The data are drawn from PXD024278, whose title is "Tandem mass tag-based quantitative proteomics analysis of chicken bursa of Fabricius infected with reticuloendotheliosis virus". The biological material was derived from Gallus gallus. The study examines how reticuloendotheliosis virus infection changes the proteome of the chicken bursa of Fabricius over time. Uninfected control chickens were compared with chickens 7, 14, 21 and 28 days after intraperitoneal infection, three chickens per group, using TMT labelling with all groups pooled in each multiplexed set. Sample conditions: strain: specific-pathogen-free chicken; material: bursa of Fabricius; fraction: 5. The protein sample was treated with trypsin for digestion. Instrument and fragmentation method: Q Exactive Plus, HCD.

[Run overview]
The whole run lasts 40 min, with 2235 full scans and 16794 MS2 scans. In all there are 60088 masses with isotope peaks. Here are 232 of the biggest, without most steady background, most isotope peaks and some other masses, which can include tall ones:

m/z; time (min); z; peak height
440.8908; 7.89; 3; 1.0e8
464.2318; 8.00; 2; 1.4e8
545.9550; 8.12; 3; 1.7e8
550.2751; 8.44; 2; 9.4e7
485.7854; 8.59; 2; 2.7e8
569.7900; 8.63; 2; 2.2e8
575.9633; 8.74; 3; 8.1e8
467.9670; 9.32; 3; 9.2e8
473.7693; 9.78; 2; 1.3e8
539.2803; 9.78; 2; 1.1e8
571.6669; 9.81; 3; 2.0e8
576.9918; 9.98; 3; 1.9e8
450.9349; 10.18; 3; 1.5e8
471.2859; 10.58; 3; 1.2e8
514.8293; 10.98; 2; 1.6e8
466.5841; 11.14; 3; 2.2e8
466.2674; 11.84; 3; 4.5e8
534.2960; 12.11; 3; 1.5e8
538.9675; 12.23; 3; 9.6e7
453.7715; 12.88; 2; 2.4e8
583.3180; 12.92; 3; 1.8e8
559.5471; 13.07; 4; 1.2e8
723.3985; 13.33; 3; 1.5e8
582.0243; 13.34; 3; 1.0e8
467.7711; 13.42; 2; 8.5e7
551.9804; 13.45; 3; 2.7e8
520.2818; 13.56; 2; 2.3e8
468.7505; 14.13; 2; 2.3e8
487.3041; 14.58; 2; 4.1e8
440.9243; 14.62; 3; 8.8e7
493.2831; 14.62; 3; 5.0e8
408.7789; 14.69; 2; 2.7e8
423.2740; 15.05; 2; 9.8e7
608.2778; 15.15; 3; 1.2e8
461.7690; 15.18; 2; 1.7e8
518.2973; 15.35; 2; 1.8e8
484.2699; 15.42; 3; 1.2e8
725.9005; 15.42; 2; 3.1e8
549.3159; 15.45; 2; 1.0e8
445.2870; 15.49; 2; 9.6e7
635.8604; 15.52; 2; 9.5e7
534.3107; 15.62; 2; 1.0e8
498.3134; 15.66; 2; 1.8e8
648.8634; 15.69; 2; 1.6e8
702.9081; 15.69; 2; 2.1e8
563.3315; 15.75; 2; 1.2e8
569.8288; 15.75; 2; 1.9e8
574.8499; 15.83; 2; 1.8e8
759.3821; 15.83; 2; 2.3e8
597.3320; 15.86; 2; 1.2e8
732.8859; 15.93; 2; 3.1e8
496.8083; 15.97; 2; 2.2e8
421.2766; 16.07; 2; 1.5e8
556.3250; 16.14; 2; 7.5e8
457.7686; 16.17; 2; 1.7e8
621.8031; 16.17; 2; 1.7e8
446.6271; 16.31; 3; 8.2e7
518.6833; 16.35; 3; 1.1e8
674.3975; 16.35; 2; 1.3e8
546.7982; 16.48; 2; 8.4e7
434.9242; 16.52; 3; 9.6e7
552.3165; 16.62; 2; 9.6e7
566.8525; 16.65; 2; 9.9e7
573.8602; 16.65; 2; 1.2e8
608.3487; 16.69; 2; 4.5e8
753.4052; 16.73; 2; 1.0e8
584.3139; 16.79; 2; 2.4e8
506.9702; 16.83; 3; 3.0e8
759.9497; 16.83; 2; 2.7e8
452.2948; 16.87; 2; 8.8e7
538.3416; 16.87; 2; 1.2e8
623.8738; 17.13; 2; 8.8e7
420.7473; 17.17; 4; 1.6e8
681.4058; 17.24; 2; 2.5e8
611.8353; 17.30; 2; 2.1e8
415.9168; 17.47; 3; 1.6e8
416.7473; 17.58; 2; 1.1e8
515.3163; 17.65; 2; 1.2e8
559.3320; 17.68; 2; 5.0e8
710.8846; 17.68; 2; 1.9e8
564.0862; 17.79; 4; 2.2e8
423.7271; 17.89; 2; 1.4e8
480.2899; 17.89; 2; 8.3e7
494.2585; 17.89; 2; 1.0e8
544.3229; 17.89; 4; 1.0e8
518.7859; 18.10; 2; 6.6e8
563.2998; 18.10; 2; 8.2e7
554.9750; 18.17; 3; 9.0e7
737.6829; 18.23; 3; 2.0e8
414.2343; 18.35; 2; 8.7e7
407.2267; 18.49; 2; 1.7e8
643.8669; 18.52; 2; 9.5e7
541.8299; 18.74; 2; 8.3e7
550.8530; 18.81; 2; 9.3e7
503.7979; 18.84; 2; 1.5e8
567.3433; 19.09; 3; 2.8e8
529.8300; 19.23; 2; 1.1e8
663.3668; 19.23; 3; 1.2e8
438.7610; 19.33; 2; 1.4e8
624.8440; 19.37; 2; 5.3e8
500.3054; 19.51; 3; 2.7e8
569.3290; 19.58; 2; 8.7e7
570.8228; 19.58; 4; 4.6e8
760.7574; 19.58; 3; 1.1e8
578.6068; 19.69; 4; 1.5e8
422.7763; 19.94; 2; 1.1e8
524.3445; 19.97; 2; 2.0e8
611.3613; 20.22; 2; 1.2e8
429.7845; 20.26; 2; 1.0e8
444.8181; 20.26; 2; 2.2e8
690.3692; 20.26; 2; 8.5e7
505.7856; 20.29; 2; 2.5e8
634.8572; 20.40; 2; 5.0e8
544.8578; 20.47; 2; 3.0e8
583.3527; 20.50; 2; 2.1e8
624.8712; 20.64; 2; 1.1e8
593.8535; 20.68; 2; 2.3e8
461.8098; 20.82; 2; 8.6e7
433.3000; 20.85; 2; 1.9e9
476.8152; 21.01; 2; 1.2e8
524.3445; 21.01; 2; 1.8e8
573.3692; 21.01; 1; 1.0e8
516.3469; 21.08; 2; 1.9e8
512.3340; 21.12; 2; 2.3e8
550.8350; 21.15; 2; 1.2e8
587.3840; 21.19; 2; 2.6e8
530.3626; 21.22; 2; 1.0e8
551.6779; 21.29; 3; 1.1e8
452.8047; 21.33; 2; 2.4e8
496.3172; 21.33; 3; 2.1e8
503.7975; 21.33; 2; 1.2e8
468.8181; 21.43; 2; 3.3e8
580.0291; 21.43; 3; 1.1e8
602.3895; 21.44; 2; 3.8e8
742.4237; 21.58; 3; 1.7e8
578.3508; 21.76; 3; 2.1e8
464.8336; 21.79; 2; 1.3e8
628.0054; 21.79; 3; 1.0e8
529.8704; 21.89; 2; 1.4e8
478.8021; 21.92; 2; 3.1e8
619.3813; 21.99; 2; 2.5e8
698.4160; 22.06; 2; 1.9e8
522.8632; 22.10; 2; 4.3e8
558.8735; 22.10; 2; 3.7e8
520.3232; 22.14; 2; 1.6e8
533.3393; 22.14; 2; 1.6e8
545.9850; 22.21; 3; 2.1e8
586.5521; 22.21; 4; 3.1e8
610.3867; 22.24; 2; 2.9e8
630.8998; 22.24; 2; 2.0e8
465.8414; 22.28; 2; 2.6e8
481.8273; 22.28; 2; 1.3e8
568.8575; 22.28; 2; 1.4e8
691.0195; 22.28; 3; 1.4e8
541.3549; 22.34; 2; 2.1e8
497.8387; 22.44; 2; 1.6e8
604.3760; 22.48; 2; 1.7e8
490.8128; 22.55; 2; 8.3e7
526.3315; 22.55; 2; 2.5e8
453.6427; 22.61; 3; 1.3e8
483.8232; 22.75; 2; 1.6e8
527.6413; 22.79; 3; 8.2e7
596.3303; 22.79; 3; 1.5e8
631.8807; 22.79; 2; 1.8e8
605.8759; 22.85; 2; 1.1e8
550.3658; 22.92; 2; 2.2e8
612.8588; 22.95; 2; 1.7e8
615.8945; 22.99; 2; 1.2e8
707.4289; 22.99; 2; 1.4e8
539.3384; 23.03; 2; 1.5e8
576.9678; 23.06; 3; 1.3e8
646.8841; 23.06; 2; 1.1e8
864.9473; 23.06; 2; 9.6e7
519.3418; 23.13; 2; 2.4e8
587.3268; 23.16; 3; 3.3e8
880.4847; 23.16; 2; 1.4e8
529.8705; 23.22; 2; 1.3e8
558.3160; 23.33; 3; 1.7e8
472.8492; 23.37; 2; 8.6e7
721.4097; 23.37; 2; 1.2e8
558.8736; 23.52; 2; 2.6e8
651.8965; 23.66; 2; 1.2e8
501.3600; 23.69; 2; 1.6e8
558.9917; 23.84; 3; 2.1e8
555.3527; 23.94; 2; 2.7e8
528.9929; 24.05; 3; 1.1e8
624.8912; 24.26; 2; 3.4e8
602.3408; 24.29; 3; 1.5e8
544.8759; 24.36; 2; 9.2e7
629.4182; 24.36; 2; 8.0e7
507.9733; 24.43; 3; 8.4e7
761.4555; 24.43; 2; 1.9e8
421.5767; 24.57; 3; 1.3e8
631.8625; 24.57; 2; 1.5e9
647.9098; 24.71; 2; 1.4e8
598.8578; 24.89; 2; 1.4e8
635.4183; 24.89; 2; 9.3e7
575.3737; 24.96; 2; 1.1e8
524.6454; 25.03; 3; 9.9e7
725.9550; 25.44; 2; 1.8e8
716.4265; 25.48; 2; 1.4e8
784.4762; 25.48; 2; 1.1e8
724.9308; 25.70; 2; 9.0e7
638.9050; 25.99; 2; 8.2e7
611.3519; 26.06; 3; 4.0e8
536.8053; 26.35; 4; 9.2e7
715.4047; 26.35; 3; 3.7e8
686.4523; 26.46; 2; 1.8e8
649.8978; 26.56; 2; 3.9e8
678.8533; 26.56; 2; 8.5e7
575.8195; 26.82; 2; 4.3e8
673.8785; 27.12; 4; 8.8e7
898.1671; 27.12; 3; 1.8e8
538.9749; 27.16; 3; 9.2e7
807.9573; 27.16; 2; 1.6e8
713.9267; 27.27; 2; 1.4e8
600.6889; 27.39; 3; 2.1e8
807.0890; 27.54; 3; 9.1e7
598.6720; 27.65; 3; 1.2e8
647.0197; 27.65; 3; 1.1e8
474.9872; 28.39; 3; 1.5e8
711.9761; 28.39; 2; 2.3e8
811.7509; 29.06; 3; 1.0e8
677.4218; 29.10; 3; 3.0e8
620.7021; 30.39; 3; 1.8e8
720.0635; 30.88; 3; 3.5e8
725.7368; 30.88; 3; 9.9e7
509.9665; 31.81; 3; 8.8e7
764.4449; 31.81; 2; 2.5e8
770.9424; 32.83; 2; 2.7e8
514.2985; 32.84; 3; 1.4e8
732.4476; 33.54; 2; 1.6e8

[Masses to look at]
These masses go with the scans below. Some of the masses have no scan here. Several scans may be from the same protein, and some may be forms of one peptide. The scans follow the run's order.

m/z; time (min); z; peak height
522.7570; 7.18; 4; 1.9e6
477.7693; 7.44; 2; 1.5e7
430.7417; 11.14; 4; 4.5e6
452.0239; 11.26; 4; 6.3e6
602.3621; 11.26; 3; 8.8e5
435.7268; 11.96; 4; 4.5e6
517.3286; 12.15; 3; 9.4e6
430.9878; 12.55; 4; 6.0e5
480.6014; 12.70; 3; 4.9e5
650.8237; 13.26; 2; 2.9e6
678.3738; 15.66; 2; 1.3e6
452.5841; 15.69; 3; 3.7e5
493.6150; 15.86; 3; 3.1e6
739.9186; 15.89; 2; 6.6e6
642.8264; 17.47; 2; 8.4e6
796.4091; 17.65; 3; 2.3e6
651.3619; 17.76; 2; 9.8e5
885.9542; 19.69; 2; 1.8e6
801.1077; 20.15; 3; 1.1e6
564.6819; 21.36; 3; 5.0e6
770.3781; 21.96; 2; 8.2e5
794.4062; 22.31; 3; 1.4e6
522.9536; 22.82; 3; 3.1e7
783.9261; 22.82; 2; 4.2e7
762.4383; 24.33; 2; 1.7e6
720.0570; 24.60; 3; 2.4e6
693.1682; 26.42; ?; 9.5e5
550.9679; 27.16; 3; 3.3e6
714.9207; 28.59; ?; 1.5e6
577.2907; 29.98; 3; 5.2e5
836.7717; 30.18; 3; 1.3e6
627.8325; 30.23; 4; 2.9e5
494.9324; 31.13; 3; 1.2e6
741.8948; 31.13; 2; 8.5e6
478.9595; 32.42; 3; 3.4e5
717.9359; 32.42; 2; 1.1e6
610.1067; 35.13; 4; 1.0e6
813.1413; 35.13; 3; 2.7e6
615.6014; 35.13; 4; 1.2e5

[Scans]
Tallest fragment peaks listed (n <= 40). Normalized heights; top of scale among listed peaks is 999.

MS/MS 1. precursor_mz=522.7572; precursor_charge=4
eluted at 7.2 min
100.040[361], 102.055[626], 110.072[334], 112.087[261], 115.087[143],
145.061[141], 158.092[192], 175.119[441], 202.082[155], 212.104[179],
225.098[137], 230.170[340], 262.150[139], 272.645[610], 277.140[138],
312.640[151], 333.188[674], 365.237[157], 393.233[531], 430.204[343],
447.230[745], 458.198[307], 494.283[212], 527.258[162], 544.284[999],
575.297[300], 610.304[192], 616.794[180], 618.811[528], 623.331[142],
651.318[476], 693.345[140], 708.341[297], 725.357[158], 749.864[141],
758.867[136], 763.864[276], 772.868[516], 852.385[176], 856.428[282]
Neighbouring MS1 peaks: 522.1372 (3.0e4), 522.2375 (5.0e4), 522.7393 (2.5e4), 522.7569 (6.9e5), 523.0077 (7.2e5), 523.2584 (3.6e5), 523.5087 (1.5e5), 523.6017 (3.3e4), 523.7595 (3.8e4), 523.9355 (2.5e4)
Proposed peptide: not identified

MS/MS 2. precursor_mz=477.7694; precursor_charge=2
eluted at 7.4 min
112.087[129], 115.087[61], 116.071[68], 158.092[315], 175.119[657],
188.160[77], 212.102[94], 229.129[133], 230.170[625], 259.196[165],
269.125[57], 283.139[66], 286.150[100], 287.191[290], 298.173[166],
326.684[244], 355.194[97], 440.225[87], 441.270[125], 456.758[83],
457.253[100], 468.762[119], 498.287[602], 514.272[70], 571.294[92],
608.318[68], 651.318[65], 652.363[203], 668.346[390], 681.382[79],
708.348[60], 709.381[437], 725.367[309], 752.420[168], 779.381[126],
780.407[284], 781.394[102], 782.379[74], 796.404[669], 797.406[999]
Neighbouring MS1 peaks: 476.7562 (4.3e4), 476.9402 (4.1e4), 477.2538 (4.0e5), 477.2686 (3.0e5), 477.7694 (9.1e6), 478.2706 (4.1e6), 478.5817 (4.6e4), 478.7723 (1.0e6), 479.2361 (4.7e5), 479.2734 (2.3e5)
Proposed peptide: (tmt)-GPGGPGGAR
Confidence: 99%
Other candidates: n/a
Ions assigned: 175.119 y1 | 230.170 cleaved tag | 498.287 b4 | 709.381 b7 | 668.346 y8 | 158.092 y1-NH3 | 287.191 b1 | 652.363 b6 | 259.196 a1 | 229.129 y5(2+) | 112.087 Imm-R-NH3 | 441.270 b3 | 468.762 parent-H2O(2+) | 457.253 y5 | 286.150 y7(2+) | 212.102 internal PGG | 571.294 y7 | 440.225 y5-NH3 | 681.382 a7 | 514.272 y6 | 283.139 internal PGGA | 651.318 y8-NH3 | 269.125 internal GGPG

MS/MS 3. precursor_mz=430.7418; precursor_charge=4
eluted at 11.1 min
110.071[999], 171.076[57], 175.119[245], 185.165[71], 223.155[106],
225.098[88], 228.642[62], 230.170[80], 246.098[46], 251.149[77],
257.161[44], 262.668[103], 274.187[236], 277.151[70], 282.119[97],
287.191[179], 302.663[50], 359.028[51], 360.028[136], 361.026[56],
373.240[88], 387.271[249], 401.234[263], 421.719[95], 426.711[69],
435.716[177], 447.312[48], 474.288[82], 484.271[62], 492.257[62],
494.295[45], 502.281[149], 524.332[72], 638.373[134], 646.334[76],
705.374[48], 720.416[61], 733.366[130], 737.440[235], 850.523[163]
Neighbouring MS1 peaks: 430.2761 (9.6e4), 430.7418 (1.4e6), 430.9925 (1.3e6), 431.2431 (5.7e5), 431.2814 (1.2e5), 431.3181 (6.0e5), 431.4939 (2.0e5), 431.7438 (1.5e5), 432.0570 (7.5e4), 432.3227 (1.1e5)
Proposed peptide: (tmt)-GNTSGSHIVNHLVR
Confidence: 99%
Other candidates: n/a
Ions assigned: 110.071 Imm-H | 401.234 b2 | 387.271 y3 | 175.119 y1 | 274.187 y2 | 737.440 y6 | 287.191 b1 | 435.716 b7(2+) | 850.523 y7 | 502.281 b3 | 638.373 y5 | 733.366 b6 | 223.155 internal HI-CO | 262.668 y4(2+) | 282.119 internal GSH | 373.240 a2 | 225.098 internal SH | 474.288 a3 | 230.170 cleaved tag | 251.149 internal HI | 646.334 b5 | 524.332 y4 | 426.711 b7-H2O(2+) | 484.271 b3-H2O | 492.257 b8(2+) | 720.416 y6-NH3 | 705.374 a6 | 494.295 y8(2+) | 257.161 y2-NH3

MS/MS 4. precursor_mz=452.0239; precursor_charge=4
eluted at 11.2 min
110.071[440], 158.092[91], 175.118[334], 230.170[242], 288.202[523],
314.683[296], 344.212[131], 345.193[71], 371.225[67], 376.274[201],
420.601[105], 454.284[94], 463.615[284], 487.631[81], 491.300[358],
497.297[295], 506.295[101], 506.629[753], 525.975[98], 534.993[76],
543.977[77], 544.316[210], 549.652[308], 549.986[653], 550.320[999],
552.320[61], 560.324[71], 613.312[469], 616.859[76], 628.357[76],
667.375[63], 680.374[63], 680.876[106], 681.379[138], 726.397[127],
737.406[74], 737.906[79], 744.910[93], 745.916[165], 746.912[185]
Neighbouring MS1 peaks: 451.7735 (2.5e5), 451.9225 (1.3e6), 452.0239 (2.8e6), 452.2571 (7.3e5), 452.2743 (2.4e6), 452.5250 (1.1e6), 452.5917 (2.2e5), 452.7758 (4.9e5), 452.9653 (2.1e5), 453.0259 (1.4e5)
Proposed peptide: (tmt)-DK(tmt)AK(tmt)EEELR
Confidence: 98%
Other candidates: n/a
Ions assigned: 506.629 b7(3+) | 288.202 y2 | 175.118 y1 | 463.615 b6(3+) | 230.170 cleaved tag | 420.601 b5(3+) | 158.092 y1-NH3 | 487.631 y8(3+) | 345.193 b1 | 552.320 y7(2+)

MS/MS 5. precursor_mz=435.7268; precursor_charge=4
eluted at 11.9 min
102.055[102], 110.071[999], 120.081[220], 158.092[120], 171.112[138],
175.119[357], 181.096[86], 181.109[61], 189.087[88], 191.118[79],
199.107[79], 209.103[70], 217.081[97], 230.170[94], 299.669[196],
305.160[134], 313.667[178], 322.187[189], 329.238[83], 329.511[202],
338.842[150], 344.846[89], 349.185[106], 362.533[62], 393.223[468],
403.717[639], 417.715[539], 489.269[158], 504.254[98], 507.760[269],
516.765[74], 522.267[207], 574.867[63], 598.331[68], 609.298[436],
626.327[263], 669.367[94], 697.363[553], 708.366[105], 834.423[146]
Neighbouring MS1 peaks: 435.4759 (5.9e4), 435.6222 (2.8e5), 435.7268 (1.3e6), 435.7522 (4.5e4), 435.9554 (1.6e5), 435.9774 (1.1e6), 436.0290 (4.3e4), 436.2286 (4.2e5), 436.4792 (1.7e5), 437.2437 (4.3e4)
Proposed peptide: (tmt)-VC(cam)HAHPTVSEAFR
Confidence: 99%
Other candidates: n/a
Ions assigned: 110.071 Imm-H | 697.363 b4 | 417.715 b5(2+) | 393.223 y3 | 609.298 y5 | 175.119 y1 | 507.760 b7-H2O(2+) | 626.327 b3 | 120.081 Imm-F | 522.267 y4 | 322.187 y2 | 313.667 b3(2+) | 489.269 b2 | 834.423 b5 | 171.112 internal PT-CO | 305.160 y2-NH3 | 158.092 y1-NH3 | 349.185 b4(2+) | 708.366 y6 | 102.055 Imm-E | 504.254 y4-H2O | 217.081 internal SE | 230.170 cleaved tag | 669.367 a4 | 344.846 b7(3+) | 189.087 internal SE-CO | 181.096 internal PT-H2O | 329.238 b1 | 199.107 internal PT | 516.765 b7(2+) | 209.103 internal HA | 598.331 a3 | 181.109 internal HA-CO

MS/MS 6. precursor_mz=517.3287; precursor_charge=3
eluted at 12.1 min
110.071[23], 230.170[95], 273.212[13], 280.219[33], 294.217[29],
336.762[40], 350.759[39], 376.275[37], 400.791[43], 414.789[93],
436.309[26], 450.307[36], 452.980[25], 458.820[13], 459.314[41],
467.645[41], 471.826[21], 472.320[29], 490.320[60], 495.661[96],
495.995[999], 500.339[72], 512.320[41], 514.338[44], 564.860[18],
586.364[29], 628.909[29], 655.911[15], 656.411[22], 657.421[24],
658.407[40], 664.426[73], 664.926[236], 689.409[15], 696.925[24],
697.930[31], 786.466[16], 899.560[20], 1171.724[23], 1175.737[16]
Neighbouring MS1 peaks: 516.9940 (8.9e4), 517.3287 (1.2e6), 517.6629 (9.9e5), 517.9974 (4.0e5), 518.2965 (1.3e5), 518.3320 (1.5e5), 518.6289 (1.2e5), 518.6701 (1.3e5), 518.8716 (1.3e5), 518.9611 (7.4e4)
Proposed peptide: (tmt)-K(tmt)LQAQM(ox)K(tmt)
Confidence: 90%
Other candidates: n/a
Ions assigned: 495.995 parent-CH4SO(3+) | 230.170 cleaved tag | 414.789 b3(2+) | 514.338 b5(2+) | 459.314 y2-CH4SO | 658.407 y4-CH4SO | 350.759 b2(2+) | 376.275 y1 | 450.307 b4(2+) | 294.217 b1(2+) | 786.466 y5-CH4SO

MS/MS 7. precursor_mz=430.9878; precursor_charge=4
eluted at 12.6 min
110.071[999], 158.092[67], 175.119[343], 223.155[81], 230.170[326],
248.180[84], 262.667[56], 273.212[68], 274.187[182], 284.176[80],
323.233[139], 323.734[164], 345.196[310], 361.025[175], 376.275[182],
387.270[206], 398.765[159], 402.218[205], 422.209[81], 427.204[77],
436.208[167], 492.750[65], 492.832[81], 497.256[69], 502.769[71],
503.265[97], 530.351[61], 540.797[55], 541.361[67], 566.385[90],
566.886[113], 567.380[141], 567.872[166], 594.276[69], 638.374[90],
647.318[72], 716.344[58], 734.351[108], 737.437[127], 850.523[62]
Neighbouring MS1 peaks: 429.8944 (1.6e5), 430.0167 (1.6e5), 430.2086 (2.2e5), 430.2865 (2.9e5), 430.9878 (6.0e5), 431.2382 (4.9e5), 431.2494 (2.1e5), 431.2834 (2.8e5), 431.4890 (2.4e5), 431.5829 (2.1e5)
Against scan 3, this peptide measures about 0.98 Da heavier. Recurring here: that scan's y1, y2, y3, y4(2+), y5, y6 and y7. Moved by the same mass, divided by the ion's charge: that scan's b2 to 402.218, b3 to 503.265, b5 to 647.318, b6 to 734.351, b7(2+) to 436.208.
Proposed peptide: (tmt)-GN(deam)TSGSHIVNHLVR
Confidence: 98%
Other candidates: n/a
Ions assigned: 110.071 Imm-H | 175.119 y1 | 230.170 cleaved tag | 387.270 y3 | 402.218 b2 | 274.187 y2 | 436.208 b7(2+) | 737.437 y6 | 734.351 b6 | 503.265 b3 | 638.374 y5 | 284.176 y7(3+) | 427.204 b7-H2O(2+) | 647.318 b5 | 158.092 y1-NH3 | 492.750 b8(2+) | 850.523 y7 | 716.344 b6-H2O | 262.667 y4(2+)

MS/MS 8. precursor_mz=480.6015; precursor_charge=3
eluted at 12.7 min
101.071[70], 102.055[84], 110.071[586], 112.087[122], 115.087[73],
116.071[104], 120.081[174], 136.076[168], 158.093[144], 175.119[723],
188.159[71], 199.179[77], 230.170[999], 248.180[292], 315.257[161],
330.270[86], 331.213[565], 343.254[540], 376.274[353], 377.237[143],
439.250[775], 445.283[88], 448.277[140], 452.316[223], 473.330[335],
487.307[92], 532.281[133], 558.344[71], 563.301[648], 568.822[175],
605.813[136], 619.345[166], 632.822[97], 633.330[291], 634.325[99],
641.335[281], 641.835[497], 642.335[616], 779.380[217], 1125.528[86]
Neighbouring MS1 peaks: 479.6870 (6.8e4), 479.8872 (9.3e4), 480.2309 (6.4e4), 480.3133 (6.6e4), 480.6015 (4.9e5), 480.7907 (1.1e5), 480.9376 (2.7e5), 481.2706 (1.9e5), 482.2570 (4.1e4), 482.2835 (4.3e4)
Proposed peptide: (tmt)-FADTDK(tmt)ER
Confidence: 99%
Other candidates: n/a
Ions assigned: 230.170 cleaved tag | 439.250 y5(2+) | 175.119 y1 | 563.301 b3 | 331.213 y3(2+) | 779.380 b5 | 568.822 b6(2+) | 120.081 Imm-F | 158.093 y1-NH3 | 377.237 b1 | 448.277 b2 | 532.281 y7(2+) | 112.087 Imm-R-NH3 | 102.055 Imm-E

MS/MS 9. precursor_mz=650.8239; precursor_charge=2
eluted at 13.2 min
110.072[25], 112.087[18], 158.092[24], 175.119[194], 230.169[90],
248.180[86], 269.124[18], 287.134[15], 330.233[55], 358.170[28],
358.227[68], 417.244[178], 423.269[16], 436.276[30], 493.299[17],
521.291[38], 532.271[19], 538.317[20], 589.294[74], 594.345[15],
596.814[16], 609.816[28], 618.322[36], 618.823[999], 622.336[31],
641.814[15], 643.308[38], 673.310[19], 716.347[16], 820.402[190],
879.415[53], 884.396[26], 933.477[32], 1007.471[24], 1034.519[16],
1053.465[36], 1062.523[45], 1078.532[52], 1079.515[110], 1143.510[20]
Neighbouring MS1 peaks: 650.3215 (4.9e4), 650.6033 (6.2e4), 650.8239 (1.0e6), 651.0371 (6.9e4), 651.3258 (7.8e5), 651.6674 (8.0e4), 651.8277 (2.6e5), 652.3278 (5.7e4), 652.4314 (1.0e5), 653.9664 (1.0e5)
Proposed peptide: (tmt)-QYTM(ox)DLER
Confidence: 99%
Other candidates: n/a
Ions assigned: 618.823 parent-CH4SO(2+) | 175.119 y1 | 820.402 b5-CH4SO | 417.244 y3 | 230.169 cleaved tag | 358.227 b1 | 330.233 a1 | 879.415 y7-CH4SO | 1062.523 b7-CH4SO | 521.291 b2 | 622.336 b3 | 884.396 b5 | 158.092 y1-NH3 | 532.271 y4 | 112.087 Imm-R-NH3 | 493.299 a2 | 287.134 y2-NH3 | 641.814 parent-H2O(2+) | 594.345 a3

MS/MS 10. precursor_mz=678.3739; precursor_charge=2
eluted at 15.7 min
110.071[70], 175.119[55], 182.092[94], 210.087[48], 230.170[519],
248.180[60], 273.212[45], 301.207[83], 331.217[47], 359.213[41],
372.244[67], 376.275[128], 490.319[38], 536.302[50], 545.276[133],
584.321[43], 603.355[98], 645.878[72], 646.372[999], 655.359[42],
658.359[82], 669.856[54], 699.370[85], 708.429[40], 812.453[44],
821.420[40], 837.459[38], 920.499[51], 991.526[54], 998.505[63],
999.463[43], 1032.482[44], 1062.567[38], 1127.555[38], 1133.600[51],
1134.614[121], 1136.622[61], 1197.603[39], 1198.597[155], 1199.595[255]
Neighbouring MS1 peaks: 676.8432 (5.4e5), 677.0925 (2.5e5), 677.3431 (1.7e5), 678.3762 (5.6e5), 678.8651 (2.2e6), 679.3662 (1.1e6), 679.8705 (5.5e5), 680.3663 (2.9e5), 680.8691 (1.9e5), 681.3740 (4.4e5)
Proposed peptide: (tmt)-AAM(ox)EAFNK(tmt)
Confidence: 90%
Other candidates: n/a
Ions assigned: 646.372 parent-CH4SO(2+) | 230.170 cleaved tag | 376.275 y1 | 301.207 b1 | 372.244 b2 | 669.856 parent-NH3(2+) | 920.499 y6-CH4SO | 273.212 a1 | 584.321 b4-CH4SO | 655.359 b5-CH4SO | 708.429 y4 | 490.319 y2 | 837.459 y5

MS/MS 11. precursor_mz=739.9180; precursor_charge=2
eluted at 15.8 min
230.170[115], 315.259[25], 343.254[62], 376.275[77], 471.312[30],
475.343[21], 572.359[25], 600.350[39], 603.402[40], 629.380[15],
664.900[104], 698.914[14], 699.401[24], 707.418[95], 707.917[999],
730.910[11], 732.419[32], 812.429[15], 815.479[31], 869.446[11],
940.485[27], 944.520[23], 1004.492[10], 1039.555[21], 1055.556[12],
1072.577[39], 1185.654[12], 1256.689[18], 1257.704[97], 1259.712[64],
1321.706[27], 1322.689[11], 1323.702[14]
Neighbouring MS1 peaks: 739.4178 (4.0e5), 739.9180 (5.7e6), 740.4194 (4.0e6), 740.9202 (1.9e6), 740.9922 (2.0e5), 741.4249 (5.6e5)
Proposed peptide: (tmt)-LQEM(ox)EGAVK(tmt)
Confidence: 99%
Other candidates: n/a
Ions assigned: 707.917 parent-CH4SO(2+) | 230.170 cleaved tag | 376.275 y1 | 343.254 b1 | 603.402 y4 | 1072.577 y8-CH4SO | 600.350 b3 | 815.479 y6-CH4SO | 471.312 b2 | 315.259 a1 | 572.359 a3 | 944.520 y7-CH4SO | 1039.555 b8-CH4SO | 475.343 y2 | 812.429 b5-CH4SO | 730.910 parent-H2O(2+) | 1004.492 b7

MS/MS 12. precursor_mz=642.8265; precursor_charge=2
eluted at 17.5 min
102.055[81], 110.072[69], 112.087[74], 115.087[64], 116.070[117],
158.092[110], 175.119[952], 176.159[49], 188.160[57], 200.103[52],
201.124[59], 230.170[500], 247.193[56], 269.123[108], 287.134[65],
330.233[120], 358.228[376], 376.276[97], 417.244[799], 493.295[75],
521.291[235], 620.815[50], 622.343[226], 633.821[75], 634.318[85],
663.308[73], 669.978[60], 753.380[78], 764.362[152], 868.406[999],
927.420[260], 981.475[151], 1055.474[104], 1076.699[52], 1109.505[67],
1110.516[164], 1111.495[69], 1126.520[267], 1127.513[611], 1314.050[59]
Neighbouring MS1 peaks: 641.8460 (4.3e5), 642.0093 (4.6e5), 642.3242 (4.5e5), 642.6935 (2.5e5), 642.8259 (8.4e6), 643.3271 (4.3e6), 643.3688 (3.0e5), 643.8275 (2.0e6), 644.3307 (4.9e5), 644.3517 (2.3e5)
Compared with scan 9, the neutral mass is about 15.99 Da lighter. Shared peaks include scan 9's b1, b2, b3, y1 and y3. Shifted by that mass: scan 9's b5 to 868.406.
Proposed peptide: (tmt)-QYTMDLER
Confidence: 99%
Other candidates: n/a
Ions assigned: 868.406 b5 | 175.119 y1 | 417.244 y3 | 230.170 cleaved tag | 358.228 b1 | 927.420 y7 | 521.291 b2 | 622.343 b3 | 1110.516 b7 | 764.362 y6 | 981.475 b6 | 330.233 a1 | 158.092 y1-NH3 | 634.318 parent-NH3(2+) | 102.055 Imm-E | 753.380 b4 | 633.821 parent-H2O(2+) | 493.295 a2 | 112.087 Imm-R-NH3 | 663.308 y5 | 287.134 y2-NH3

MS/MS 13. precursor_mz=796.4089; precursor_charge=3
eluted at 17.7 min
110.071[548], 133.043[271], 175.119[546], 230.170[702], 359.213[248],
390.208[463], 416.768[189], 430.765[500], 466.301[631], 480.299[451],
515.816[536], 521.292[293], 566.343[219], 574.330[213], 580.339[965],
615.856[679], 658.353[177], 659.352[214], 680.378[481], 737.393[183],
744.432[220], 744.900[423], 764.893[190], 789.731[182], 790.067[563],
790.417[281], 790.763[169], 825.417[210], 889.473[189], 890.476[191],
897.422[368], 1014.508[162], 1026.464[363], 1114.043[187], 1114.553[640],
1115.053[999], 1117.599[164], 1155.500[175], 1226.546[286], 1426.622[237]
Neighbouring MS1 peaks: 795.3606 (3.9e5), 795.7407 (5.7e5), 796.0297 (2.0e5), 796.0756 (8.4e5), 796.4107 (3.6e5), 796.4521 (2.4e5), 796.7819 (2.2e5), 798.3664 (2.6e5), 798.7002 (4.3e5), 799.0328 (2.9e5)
Proposed peptide: (tmt)-EK(tmt)GSVAEAEEC(cam)YNTALR as its M+2 isotope
Confidence: 99%
Other candidates: n/a
Ions assigned: 580.339 b7(2+) | 230.170 cleaved tag | 615.856 b8(2+) | 790.067 parent-NH3(3+) | 175.119 y1 | 515.816 b6(2+) | 430.765 b4(2+) | 680.378 b9(2+) | 480.299 b5(2+) | 744.900 b10(2+) | 897.422 y7 | 1026.464 y8 | 1226.546 y10 | 133.043 Imm-C(cam) | 359.213 b1 | 1426.622 y12 | 574.330 y5 | 737.393 y6 | 789.731 parent-H2O(3+) | 1155.500 y9

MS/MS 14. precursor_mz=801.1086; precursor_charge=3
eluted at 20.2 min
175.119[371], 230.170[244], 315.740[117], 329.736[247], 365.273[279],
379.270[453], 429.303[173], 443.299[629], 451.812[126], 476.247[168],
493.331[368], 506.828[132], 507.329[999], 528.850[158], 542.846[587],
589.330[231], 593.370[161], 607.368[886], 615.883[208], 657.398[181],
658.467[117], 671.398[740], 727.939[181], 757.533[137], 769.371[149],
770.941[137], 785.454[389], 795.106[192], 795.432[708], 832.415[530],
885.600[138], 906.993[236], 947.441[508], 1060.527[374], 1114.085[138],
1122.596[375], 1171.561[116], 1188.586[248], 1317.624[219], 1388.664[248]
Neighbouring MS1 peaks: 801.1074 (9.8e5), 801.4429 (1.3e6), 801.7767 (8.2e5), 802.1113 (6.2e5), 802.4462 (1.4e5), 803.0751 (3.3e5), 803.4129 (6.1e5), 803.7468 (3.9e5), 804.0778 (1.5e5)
Proposed peptide: (tmt)-K(tmt)AVQQAEQLN(deam)NELATER
Confidence: 99%
Other candidates: n/a
Ions assigned: 507.329 b5(2+) | 607.368 b7(2+) | 671.398 b8(2+) | 795.432 parent-NH3(3+) | 443.299 b4(2+) | 542.846 b6(2+) | 832.415 y7 | 947.441 y8 | 379.270 b3(2+) | 785.454 b10(2+) | 1060.527 y9 | 175.119 y1 | 1188.586 y10 | 1388.664 y12 | 329.736 b2(2+) | 230.170 cleaved tag | 906.993 b12(2+) | 589.330 y5 | 1317.624 y11 | 795.106 parent-H2O(3+) | 727.939 b9(2+) | 476.247 y4 | 885.600 b4 | 757.533 b3 | 658.467 b2 | 1171.561 y10-NH3

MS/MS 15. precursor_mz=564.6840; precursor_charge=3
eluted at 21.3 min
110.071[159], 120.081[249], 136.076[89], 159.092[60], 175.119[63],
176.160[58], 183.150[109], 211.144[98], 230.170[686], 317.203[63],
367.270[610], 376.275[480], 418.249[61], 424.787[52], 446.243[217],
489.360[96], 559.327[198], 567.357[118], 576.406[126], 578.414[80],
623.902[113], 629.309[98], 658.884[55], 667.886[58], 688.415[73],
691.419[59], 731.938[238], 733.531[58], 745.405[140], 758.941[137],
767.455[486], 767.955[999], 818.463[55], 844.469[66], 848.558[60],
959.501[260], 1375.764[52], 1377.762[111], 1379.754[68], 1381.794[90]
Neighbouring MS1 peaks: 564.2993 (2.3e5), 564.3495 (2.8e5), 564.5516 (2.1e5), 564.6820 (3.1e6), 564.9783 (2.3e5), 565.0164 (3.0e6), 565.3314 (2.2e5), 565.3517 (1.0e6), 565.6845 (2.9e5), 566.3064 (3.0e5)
Proposed peptide: (tmt)-SELWVDK(tmt)K(tmt)
Confidence: 99%
Other candidates: n/a
Ions assigned: 230.170 cleaved tag | 367.270 y2(2+) | 376.275 y1 | 959.501 b6 | 446.243 b2 | 559.327 b3 | 745.405 b4 | 567.357 y5(2+) | 623.902 y6(2+) | 688.415 y7(2+) | 844.469 b5 | 317.203 b1 | 418.249 a2 | 848.558 y3 | 159.092 Imm-W | 733.531 y2 | 658.884 b7(2+) | 424.787 y3(2+)

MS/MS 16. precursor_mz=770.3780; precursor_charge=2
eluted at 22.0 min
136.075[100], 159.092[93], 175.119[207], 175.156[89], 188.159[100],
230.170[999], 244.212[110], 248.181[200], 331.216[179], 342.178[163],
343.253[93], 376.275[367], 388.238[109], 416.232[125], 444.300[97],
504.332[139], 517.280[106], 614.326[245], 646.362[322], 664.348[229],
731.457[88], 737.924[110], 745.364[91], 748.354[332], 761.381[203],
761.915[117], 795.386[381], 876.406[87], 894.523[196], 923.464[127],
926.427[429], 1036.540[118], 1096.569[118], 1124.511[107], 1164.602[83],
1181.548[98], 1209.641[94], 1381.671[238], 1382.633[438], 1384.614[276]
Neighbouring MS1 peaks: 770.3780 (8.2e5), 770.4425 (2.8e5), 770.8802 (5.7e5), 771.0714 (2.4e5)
Proposed peptide: (tmt)-GETFMMPGTPSR
Confidence: 99%
Other candidates: n/a
Ions assigned: 230.170 cleaved tag | 926.427 b6 | 795.386 b5 | 614.326 y6 | 664.348 b4 | 175.119 y1 | 342.178 y3-NH3 | 416.232 b2 | 388.238 a2 | 1124.511 y10 | 517.280 b3 | 1181.548 b9 | 745.364 y7 | 876.406 y8

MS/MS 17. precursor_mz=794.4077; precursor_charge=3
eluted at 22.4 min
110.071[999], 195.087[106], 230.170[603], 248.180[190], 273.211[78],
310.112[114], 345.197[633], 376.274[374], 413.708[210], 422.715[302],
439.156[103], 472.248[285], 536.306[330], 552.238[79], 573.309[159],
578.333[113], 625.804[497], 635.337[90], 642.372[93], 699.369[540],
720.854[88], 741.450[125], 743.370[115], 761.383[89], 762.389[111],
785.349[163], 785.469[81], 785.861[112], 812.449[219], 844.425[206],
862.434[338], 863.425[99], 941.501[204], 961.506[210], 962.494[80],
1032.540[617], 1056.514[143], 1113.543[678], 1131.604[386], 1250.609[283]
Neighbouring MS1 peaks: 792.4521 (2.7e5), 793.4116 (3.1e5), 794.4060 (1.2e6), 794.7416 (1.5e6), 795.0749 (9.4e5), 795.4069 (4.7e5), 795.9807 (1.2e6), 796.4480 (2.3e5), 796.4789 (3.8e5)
Proposed peptide: (tmt)-N(deam)LDSTTVAVHGDEIYC(cam)K(tmt)
Confidence: 99%
Other candidates: n/a
Ions assigned: 110.071 Imm-H | 1113.543 y7 | 345.197 b1 | 1032.540 b8 | 230.170 cleaved tag | 699.369 y3 | 625.804 y8(2+) | 1131.604 b9 | 376.274 y1 | 862.434 b6 | 536.306 y2 | 1250.609 y8 | 812.449 y4 | 961.506 b7 | 844.425 b6-H2O | 941.501 y5 | 573.309 b3 | 1056.514 y6 | 743.370 b5-H2O | 310.112 internal HGD | 195.087 internal HG | 439.156 internal HGDE | 761.383 b5 | 720.854 b12(2+)

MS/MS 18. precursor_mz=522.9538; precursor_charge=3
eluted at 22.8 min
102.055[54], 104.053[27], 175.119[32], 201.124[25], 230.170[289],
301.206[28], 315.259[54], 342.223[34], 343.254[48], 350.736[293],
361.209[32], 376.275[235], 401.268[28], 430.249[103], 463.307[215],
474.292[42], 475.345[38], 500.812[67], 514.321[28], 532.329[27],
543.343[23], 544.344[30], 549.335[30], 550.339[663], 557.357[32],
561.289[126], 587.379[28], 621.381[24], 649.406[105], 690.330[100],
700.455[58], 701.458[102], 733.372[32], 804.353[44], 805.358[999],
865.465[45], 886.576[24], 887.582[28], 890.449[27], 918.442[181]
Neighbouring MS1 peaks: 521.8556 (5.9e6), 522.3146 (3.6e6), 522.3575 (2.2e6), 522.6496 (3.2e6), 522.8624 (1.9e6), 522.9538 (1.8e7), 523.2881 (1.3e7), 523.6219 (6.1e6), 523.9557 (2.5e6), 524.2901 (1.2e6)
Proposed peptide: (tmt)-AEMEDLVSSK(tmt)
Confidence: 99%
Other candidates: n/a
Ions assigned: 805.358 b5 | 550.339 y3 | 230.170 cleaved tag | 376.275 y1 | 463.307 y2 | 918.442 b6 | 561.289 b3 | 649.406 y4 | 430.249 b2 | 690.330 b4 | 102.055 Imm-E | 301.206 b1 | 532.329 y3-H2O | 890.449 a6 | 104.053 Imm-M

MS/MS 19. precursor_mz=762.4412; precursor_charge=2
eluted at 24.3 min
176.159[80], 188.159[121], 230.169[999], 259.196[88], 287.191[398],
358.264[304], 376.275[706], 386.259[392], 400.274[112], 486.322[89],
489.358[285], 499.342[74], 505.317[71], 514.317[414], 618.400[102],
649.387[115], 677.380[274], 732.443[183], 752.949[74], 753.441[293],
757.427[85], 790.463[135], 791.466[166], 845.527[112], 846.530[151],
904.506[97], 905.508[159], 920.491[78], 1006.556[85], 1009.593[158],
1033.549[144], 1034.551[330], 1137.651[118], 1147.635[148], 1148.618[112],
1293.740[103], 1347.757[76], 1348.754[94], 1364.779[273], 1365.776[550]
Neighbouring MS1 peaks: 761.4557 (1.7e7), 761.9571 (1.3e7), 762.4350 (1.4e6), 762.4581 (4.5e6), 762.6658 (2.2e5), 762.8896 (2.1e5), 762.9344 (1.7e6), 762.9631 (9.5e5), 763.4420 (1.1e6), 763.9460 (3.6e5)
Proposed peptide: (tmt)-GLVEEYVEK(tmt)
Confidence: 99%
Other candidates: n/a
Ions assigned: 230.169 cleaved tag | 376.275 y1 | 287.191 b1 | 358.264 y1-H2O | 400.274 b2 | 259.196 a1 | 757.427 b5 | 920.491 b6 | 499.342 b3 | 505.317 y2
Further peaks fit a co-eluting peptide: (tmt)-GVQYLNEIK(tmt) (2+), giving 386.259 b2 | 489.358 y2 | 514.317 b3 | 618.400 y3 | 677.380 b4 | 732.443 y4 | 790.463 b5 | 845.527 y5 | 904.506 b6 | 1033.549 b7

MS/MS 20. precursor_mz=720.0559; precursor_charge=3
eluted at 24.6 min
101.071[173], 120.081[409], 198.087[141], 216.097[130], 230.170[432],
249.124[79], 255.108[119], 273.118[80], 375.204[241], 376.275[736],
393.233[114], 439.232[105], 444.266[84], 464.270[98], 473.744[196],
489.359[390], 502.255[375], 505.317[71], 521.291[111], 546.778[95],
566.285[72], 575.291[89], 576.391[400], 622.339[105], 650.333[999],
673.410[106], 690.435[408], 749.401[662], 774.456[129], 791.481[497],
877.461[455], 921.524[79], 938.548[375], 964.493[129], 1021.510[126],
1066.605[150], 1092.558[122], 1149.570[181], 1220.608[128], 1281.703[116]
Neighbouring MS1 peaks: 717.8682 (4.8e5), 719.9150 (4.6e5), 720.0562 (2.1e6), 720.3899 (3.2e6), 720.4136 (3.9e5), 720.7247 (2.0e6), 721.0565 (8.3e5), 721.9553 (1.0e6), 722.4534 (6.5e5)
Proposed peptide: (tmt)-YAGEVQSGAGAFTNSLK(tmt)
Confidence: 99%
Other candidates: n/a
Ions assigned: 650.333 b4 | 376.275 y1 | 749.401 b5 | 791.481 y5 | 877.461 b6 | 230.170 cleaved tag | 120.081 Imm-F | 690.435 y4 | 576.391 y3 | 489.359 y2 | 938.548 y6 | 1149.570 b10 | 101.071 Imm-Q | 1066.605 y8 | 198.087 internal QS-H2O | 216.097 internal QS | 964.493 b7 | 774.456 y5-NH3 | 1220.608 b11 | 1021.510 b8 | 1092.558 b9 | 255.108 internal QSG-H2O | 1281.703 y11 | 393.233 b1 | 521.291 b3 | 673.410 y4-NH3 | 622.339 a4 | 464.270 b2 | 273.118 internal QSG | 921.524 y6-NH3 | 249.124 internal FT

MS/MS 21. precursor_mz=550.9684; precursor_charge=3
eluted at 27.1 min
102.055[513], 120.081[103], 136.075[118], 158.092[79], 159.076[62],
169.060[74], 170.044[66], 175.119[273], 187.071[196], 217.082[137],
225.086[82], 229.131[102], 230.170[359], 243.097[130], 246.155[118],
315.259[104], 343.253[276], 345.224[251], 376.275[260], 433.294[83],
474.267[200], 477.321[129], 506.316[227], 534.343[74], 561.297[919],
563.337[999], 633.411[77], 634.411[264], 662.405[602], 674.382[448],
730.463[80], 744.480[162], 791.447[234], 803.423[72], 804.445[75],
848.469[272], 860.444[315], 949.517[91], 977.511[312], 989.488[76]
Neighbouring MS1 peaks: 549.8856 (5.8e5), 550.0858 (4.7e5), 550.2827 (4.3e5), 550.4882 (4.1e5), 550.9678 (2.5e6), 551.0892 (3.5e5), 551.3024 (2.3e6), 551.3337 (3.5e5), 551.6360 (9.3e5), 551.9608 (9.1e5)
Proposed peptide: (tmt)-LYGVEGELSEVAR
Confidence: 99%
Other candidates: n/a
Ions assigned: 563.337 b3 | 561.297 y5 | 662.405 b4 | 102.055 Imm-E | 674.382 y6 | 230.170 cleaved tag | 860.444 y8 | 977.511 b7 | 343.253 b1 | 175.119 y1 | 848.469 b6 | 634.411 a4 | 345.224 y3 | 791.447 b5 | 506.316 b2 | 474.267 y4 | 187.071 internal EG | 217.082 internal SE | 246.155 y2 | 136.075 Imm-Y | 315.259 a1 | 229.131 y2-NH3 | 949.517 a7 | 158.092 y1-NH3 | 989.488 y9 | 169.060 internal EG-H2O | 803.423 y7 | 159.076 internal EG-CO

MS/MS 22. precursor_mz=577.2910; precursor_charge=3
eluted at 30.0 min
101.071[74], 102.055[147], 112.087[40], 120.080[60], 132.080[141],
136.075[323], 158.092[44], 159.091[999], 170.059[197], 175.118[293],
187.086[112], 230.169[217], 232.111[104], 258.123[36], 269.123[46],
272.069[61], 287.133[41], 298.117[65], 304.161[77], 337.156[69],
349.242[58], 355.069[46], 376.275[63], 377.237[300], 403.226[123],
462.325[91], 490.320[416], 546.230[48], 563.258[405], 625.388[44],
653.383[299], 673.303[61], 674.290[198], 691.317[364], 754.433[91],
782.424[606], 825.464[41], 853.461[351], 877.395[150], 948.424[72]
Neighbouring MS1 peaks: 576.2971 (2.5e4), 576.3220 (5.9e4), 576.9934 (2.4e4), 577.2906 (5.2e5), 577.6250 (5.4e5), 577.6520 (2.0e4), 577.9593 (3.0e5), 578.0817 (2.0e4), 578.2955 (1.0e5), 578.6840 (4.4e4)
Proposed peptide: (tmt)-FIYEAWQC(cam)VER
Confidence: 99%
Other candidates: n/a
Ions assigned: 159.091 Imm-W | 782.424 b4 | 490.320 b2 | 563.258 y4 | 691.317 y5 | 853.461 b5 | 136.075 Imm-Y | 377.237 b1 | 653.383 b3 | 175.118 y1 | 230.169 cleaved tag | 674.290 y5-NH3 | 877.395 y6 | 102.055 Imm-E | 403.226 y3 | 462.325 a2 | 754.433 a4 | 304.161 y2 | 101.071 Imm-Q | 948.424 y7 | 337.156 y5-H2O(2+) | 673.303 y5-H2O | 120.080 Imm-F | 349.242 a1 | 546.230 y4-NH3 | 625.388 a3 | 158.092 y1-NH3 | 825.464 a5 | 287.133 y2-NH3 | 112.087 Imm-R-NH3 | 258.123 internal AW

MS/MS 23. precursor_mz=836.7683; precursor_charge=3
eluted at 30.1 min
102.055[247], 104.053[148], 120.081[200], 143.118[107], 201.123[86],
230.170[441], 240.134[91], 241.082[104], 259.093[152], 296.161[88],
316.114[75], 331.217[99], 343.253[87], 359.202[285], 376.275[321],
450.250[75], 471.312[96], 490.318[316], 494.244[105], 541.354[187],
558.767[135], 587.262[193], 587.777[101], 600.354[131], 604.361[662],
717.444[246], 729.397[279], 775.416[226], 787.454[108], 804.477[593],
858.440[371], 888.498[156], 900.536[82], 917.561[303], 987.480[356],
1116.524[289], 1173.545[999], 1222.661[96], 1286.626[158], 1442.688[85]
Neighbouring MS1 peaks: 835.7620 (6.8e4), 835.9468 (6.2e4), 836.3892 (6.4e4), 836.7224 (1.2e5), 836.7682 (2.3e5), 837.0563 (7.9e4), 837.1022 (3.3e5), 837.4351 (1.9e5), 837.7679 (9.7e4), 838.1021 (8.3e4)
Proposed peptide: (tmt)-IQEEEEEGISSMLSLNNK(tmt)
Confidence: 99%
Other candidates: n/a
Ions assigned: 1173.545 b8 | 604.361 y3 | 804.477 y5 | 230.170 cleaved tag | 858.440 b5 | 987.480 b6 | 376.275 y1 | 490.318 y2 | 917.561 y6 | 1116.524 b7 | 729.397 b4 | 102.055 Imm-E | 717.444 y4 | 1286.626 b9 | 259.093 internal EE | 104.053 Imm-M | 600.354 b3 | 787.454 y5-NH3 | 241.082 internal EE-H2O | 1222.661 y9 | 471.312 b2 | 343.253 b1 | 201.123 internal IS | 1442.688 b11-H2O | 900.536 y6-NH3 | 316.114 internal EEG

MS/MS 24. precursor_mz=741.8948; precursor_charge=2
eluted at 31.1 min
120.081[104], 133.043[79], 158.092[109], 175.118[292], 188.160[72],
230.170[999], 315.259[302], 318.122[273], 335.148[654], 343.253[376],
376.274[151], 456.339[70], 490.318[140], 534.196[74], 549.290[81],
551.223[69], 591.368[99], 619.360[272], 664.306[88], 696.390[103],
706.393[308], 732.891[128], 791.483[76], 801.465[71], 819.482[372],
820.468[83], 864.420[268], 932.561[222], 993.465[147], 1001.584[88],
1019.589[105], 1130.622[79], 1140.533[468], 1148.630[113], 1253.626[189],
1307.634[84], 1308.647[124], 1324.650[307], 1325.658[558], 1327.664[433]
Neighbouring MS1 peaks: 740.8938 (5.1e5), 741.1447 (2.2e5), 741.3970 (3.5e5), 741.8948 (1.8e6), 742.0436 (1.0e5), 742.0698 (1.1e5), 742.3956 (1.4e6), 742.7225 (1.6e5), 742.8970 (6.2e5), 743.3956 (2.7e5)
Proposed peptide: (tmt)-LFESLLSEC(cam)R
Confidence: 99%
Other candidates: n/a
Ions assigned: 230.170 cleaved tag | 335.148 y2 | 1140.533 y9 | 343.253 b1 | 819.482 b5 | 706.393 b4 | 315.259 a1 | 175.118 y1 | 318.122 y2-NH3 | 619.360 b3 | 864.420 y7 | 932.561 b6 | 993.465 y8 | 490.318 b2 | 732.891 parent-H2O(2+) | 1148.630 b8 | 158.092 y1-NH3 | 1019.589 b7 | 120.081 Imm-F | 591.368 a3 | 664.306 y5 | 1001.584 b7-H2O | 133.043 Imm-C(cam) | 1130.622 b8-H2O | 791.483 a5 | 534.196 y4-NH3 | 801.465 b5-H2O | 551.223 y4

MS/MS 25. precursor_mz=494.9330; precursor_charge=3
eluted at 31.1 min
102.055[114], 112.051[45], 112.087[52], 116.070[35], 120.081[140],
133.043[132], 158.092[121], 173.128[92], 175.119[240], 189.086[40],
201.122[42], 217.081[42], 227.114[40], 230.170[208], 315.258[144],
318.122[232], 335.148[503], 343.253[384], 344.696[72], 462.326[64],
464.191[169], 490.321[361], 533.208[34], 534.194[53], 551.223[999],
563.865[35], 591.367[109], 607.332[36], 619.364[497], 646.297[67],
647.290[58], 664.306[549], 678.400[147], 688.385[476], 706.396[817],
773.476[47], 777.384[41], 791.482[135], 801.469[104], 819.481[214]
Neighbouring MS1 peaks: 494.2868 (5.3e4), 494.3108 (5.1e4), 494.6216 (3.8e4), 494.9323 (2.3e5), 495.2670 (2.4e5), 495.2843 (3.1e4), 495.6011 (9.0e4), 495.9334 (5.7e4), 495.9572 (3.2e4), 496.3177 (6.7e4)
The same neutral mass as scan 24, at another charge and at about the same time. The peaks in common include that scan's b2, b3, b4, b5, y1, y2, y4 and y5.
Proposed peptide: (tmt)-LFESLLSEC(cam)R
Confidence: 99%
Other candidates: n/a
Ions assigned: 551.223 y4 | 706.396 b4 | 664.306 y5 | 335.148 y2 | 619.364 b3 | 688.385 b4-H2O | 343.253 b1 | 490.321 b2 | 175.119 y1 | 318.122 y2-NH3 | 819.481 b5 | 230.170 cleaved tag | 464.191 y3 | 678.400 a4 | 315.258 a1 | 120.081 Imm-F | 791.482 a5 | 133.043 Imm-C(cam) | 158.092 y1-NH3 | 102.055 Imm-E | 591.367 a3 | 801.469 b5-H2O | 173.128 internal SL-CO | 646.297 y5-H2O | 462.326 a2 | 534.194 y4-NH3 | 112.087 Imm-R-NH3 | 217.081 internal ES | 201.122 internal SL | 777.384 y6 | 189.086 internal ES-CO | 533.208 y4-H2O

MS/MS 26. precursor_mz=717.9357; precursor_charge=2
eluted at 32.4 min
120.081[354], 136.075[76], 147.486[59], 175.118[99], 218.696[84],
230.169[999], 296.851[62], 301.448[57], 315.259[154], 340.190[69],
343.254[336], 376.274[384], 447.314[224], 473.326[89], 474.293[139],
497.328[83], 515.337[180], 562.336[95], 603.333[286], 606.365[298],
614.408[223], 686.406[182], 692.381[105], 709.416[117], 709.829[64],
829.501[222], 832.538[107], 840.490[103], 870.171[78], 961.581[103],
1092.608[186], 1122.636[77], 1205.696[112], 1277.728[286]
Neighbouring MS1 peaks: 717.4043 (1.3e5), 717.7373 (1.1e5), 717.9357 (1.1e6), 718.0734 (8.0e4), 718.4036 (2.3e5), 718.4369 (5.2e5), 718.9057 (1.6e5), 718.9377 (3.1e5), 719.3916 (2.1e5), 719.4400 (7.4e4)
Proposed peptide: (tmt)-LMELLTEK(tmt)
Confidence: 99%
Other candidates: n/a
Ions assigned: 230.169 cleaved tag | 376.274 y1 | 343.254 b1 | 606.365 y3 | 603.333 b3 | 829.501 b5 | 1092.608 y7 | 315.259 a1 | 474.293 b2 | 709.416 parent-NH3(2+) | 832.538 y5 | 961.581 y6

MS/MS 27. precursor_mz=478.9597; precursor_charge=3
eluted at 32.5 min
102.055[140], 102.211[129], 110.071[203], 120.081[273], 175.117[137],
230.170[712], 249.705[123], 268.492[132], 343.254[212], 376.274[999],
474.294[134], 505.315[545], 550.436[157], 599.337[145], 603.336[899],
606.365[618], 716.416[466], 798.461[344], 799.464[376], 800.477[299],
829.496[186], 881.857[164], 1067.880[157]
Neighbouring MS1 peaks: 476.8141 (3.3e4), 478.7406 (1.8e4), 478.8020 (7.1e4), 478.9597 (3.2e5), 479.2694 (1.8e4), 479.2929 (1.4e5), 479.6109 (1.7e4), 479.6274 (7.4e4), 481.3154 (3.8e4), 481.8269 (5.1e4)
Same neutral mass as scan 26, at another charge and at about the same time. The peaks in common include scan 26's b1, b2, b3, b5, y1 and y3.
Proposed peptide: (tmt)-LMELLTEK(tmt)
Confidence: 99%
Other candidates: n/a
Ions assigned: 376.274 y1 | 603.336 b3 | 230.170 cleaved tag | 606.365 y3 | 505.315 y2 | 716.416 b4 | 343.254 b1 | 829.496 b5 | 102.055 Imm-E | 474.294 b2

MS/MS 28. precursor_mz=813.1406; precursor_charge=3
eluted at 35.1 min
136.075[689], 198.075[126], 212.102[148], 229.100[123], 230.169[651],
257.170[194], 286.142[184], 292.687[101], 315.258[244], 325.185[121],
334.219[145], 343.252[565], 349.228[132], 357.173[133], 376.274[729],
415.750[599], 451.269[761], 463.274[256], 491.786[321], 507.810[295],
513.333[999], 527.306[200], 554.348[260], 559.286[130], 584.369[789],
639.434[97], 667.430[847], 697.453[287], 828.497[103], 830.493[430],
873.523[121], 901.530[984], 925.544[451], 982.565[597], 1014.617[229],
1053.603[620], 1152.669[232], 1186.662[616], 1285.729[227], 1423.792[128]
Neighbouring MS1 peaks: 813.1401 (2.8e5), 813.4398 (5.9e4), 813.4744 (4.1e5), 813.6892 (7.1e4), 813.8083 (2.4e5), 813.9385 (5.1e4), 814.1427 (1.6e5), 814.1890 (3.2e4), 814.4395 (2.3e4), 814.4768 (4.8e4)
Proposed peptide: (tmt)-IPNIYAIGDVVAGPMLAHK(tmt)
Confidence: 99%
Other candidates: n/a
Ions assigned: 513.333 y2 | 901.530 b6 | 667.430 b4 | 584.369 y3 | 376.274 y1 | 136.075 Imm-Y | 230.169 cleaved tag | 1053.603 y8 | 1186.662 b9 | 982.565 y7 | 343.252 b1 | 925.544 y6 | 830.493 b5 | 491.786 y7(2+) | 697.453 y4 | 554.348 b3 | 463.274 y6(2+) | 315.258 a1 | 1152.669 y9 | 1014.617 b7 | 1285.729 b10 | 527.306 y8(2+) | 257.170 y2(2+) | 212.102 internal PN | 357.173 internal AIGD | 349.228 y4(2+) | 559.286 internal PNIYA | 1423.792 y12 | 229.100 internal PM | 325.185 internal PNI | 828.497 y5 | 292.687 y3(2+) | 639.434 a4

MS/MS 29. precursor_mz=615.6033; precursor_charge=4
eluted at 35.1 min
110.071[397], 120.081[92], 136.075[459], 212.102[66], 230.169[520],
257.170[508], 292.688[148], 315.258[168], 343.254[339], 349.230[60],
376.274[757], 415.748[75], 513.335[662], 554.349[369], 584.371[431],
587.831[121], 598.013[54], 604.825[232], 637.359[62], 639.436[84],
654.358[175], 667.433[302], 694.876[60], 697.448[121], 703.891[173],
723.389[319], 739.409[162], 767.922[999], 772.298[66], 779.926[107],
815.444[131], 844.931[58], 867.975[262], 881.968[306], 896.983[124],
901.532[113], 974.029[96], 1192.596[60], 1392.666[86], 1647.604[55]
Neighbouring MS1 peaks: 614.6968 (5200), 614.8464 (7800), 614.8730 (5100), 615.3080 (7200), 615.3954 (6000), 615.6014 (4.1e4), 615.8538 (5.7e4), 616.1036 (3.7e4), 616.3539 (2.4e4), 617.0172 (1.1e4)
Proposed peptide: not identified

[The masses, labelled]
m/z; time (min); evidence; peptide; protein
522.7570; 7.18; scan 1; not assigned; -
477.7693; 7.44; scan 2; (tmt)-GPGGPGGAR; KHDRBS1
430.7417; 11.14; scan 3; (tmt)-GNTSGSHIVNHLVR; UPF1
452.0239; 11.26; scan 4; (tmt)-DK(tmt)AK(tmt)EEELR; KHDRBS1
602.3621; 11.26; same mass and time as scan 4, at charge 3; (tmt)-DK(tmt)AK(tmt)EEELR; KHDRBS1
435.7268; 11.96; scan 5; (tmt)-VC(cam)HAHPTVSEAFR; Dihydrolipoyl dehydrogenase (Q5ZM32)
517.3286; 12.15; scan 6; (tmt)-K(tmt)LQAQM(ox)K(tmt); MYH11 (or a close relative)
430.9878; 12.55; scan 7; (tmt)-GN(deam)TSGSHIVNHLVR; UPF1
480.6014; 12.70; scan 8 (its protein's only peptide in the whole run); (tmt)-FADTDK(tmt)ER; CELF4 (rests on one peptide)
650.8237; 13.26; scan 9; (tmt)-QYTM(ox)DLER; OGT
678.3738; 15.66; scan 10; (tmt)-AAM(ox)EAFNK(tmt); SRP68
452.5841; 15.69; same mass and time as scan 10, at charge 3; (tmt)-AAM(ox)EAFNK(tmt); SRP68
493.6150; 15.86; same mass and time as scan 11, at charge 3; (tmt)-LQEM(ox)EGAVK(tmt); MYH11
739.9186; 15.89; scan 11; (tmt)-LQEM(ox)EGAVK(tmt); MYH11
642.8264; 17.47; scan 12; (tmt)-QYTMDLER; OGT
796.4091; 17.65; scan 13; (tmt)-EK(tmt)GSVAEAEEC(cam)YNTALR as its M+2 isotope; OGT
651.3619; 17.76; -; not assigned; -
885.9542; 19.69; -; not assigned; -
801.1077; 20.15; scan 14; (tmt)-K(tmt)AVQQAEQLN(deam)NELATER; MYH11
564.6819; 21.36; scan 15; (tmt)-SELWVDK(tmt)K(tmt); ITPR3
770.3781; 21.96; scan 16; (tmt)-GETFMMPGTPSR; ITPR3
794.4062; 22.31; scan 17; (tmt)-N(deam)LDSTTVAVHGDEIYC(cam)K(tmt); CSRP1
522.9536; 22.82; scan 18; (tmt)-AEMEDLVSSK(tmt); MYH11
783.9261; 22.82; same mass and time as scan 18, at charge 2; (tmt)-AEMEDLVSSK(tmt); MYH11
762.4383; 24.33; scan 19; (tmt)-GLVEEYVEK(tmt); MCRIP1
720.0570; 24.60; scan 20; (tmt)-YAGEVQSGAGAFTNSLK(tmt); SRP68
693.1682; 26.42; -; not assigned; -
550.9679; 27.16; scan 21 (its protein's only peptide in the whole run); (tmt)-LYGVEGELSEVAR; MVD (rests on one peptide)
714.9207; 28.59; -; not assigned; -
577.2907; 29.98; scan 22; (tmt)-FIYEAWQC(cam)VER; MCRIP1
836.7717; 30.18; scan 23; (tmt)-IQEEEEEGISSMLSLNNK(tmt); ITPR3
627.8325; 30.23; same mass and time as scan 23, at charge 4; (tmt)-IQEEEEEGISSMLSLNNK(tmt); ITPR3
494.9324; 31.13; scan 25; (tmt)-LFESLLSEC(cam)R; SRP68
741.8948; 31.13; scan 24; (tmt)-LFESLLSEC(cam)R; SRP68
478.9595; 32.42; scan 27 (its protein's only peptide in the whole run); (tmt)-LMELLTEK(tmt); DEPTOR (rests on one peptide)
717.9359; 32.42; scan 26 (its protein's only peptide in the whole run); (tmt)-LMELLTEK(tmt); DEPTOR (rests on one peptide)
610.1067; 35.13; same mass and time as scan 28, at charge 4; (tmt)-IPNIYAIGDVVAGPMLAHK(tmt); Dihydrolipoyl dehydrogenase (Q5ZM32)
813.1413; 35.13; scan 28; (tmt)-IPNIYAIGDVVAGPMLAHK(tmt); Dihydrolipoyl dehydrogenase (Q5ZM32)
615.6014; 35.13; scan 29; not assigned; -

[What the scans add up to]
- Scans 2 and 4: 2 peptides of KH domain-containing, RNA-binding, signal transduction-associated protein 1 (KHDRBS1, A0A8V0YTR7). These scans cover residues 49-57 and 223-231 of its 490 residues.
- Scans 5 and 28: 2 peptides of Dihydrolipoyl dehydrogenase (RCJMB04_3f8, Q5ZM32). These scans cover residues 346-364 and 482-494 of its 508 residues.
- Scans 6, 11, 14 and 18: 4 peptides of Myosin-11 (MYH11, P10587). These scans cover residues 1517-1526, 1655-1661, 1767-1783 and 1807-1815 of its 1979 residues. 1 of the peptides could also come from a close relative.
- Scans 9, 12 and 13: 2 peptides of UDP-N-acetylglucosamine--peptide N-acetylglucosaminyltransferase 110 kDa subunit (OGT, A0A8V0YYY4). These scans cover residues 305-321 and 1010-1017 of its 1045 residues.
- Scans 10, 20, 24 and 25: 3 peptides of Signal recognition particle subunit SRP68 (SRP68, Q5ZJ33). These scans cover residues 181-188, 311-320 and 468-484 of its 602 residues.
- Scans 15, 16 and 23: 3 peptides of Inositol 1,4,5-trisphosphate receptor (ITPR3, A0A8V1ACE6). These scans cover residues 1125-1132, 1827-1838 and 2074-2091 of its 2664 residues.
- Scans 19 and 22: 2 peptides of Mapk-regulated corepressor-interacting protein 1 (MCRIP1, Q5ZIU1). These scans cover residues 39-49 and 60-68 of its 96 residues.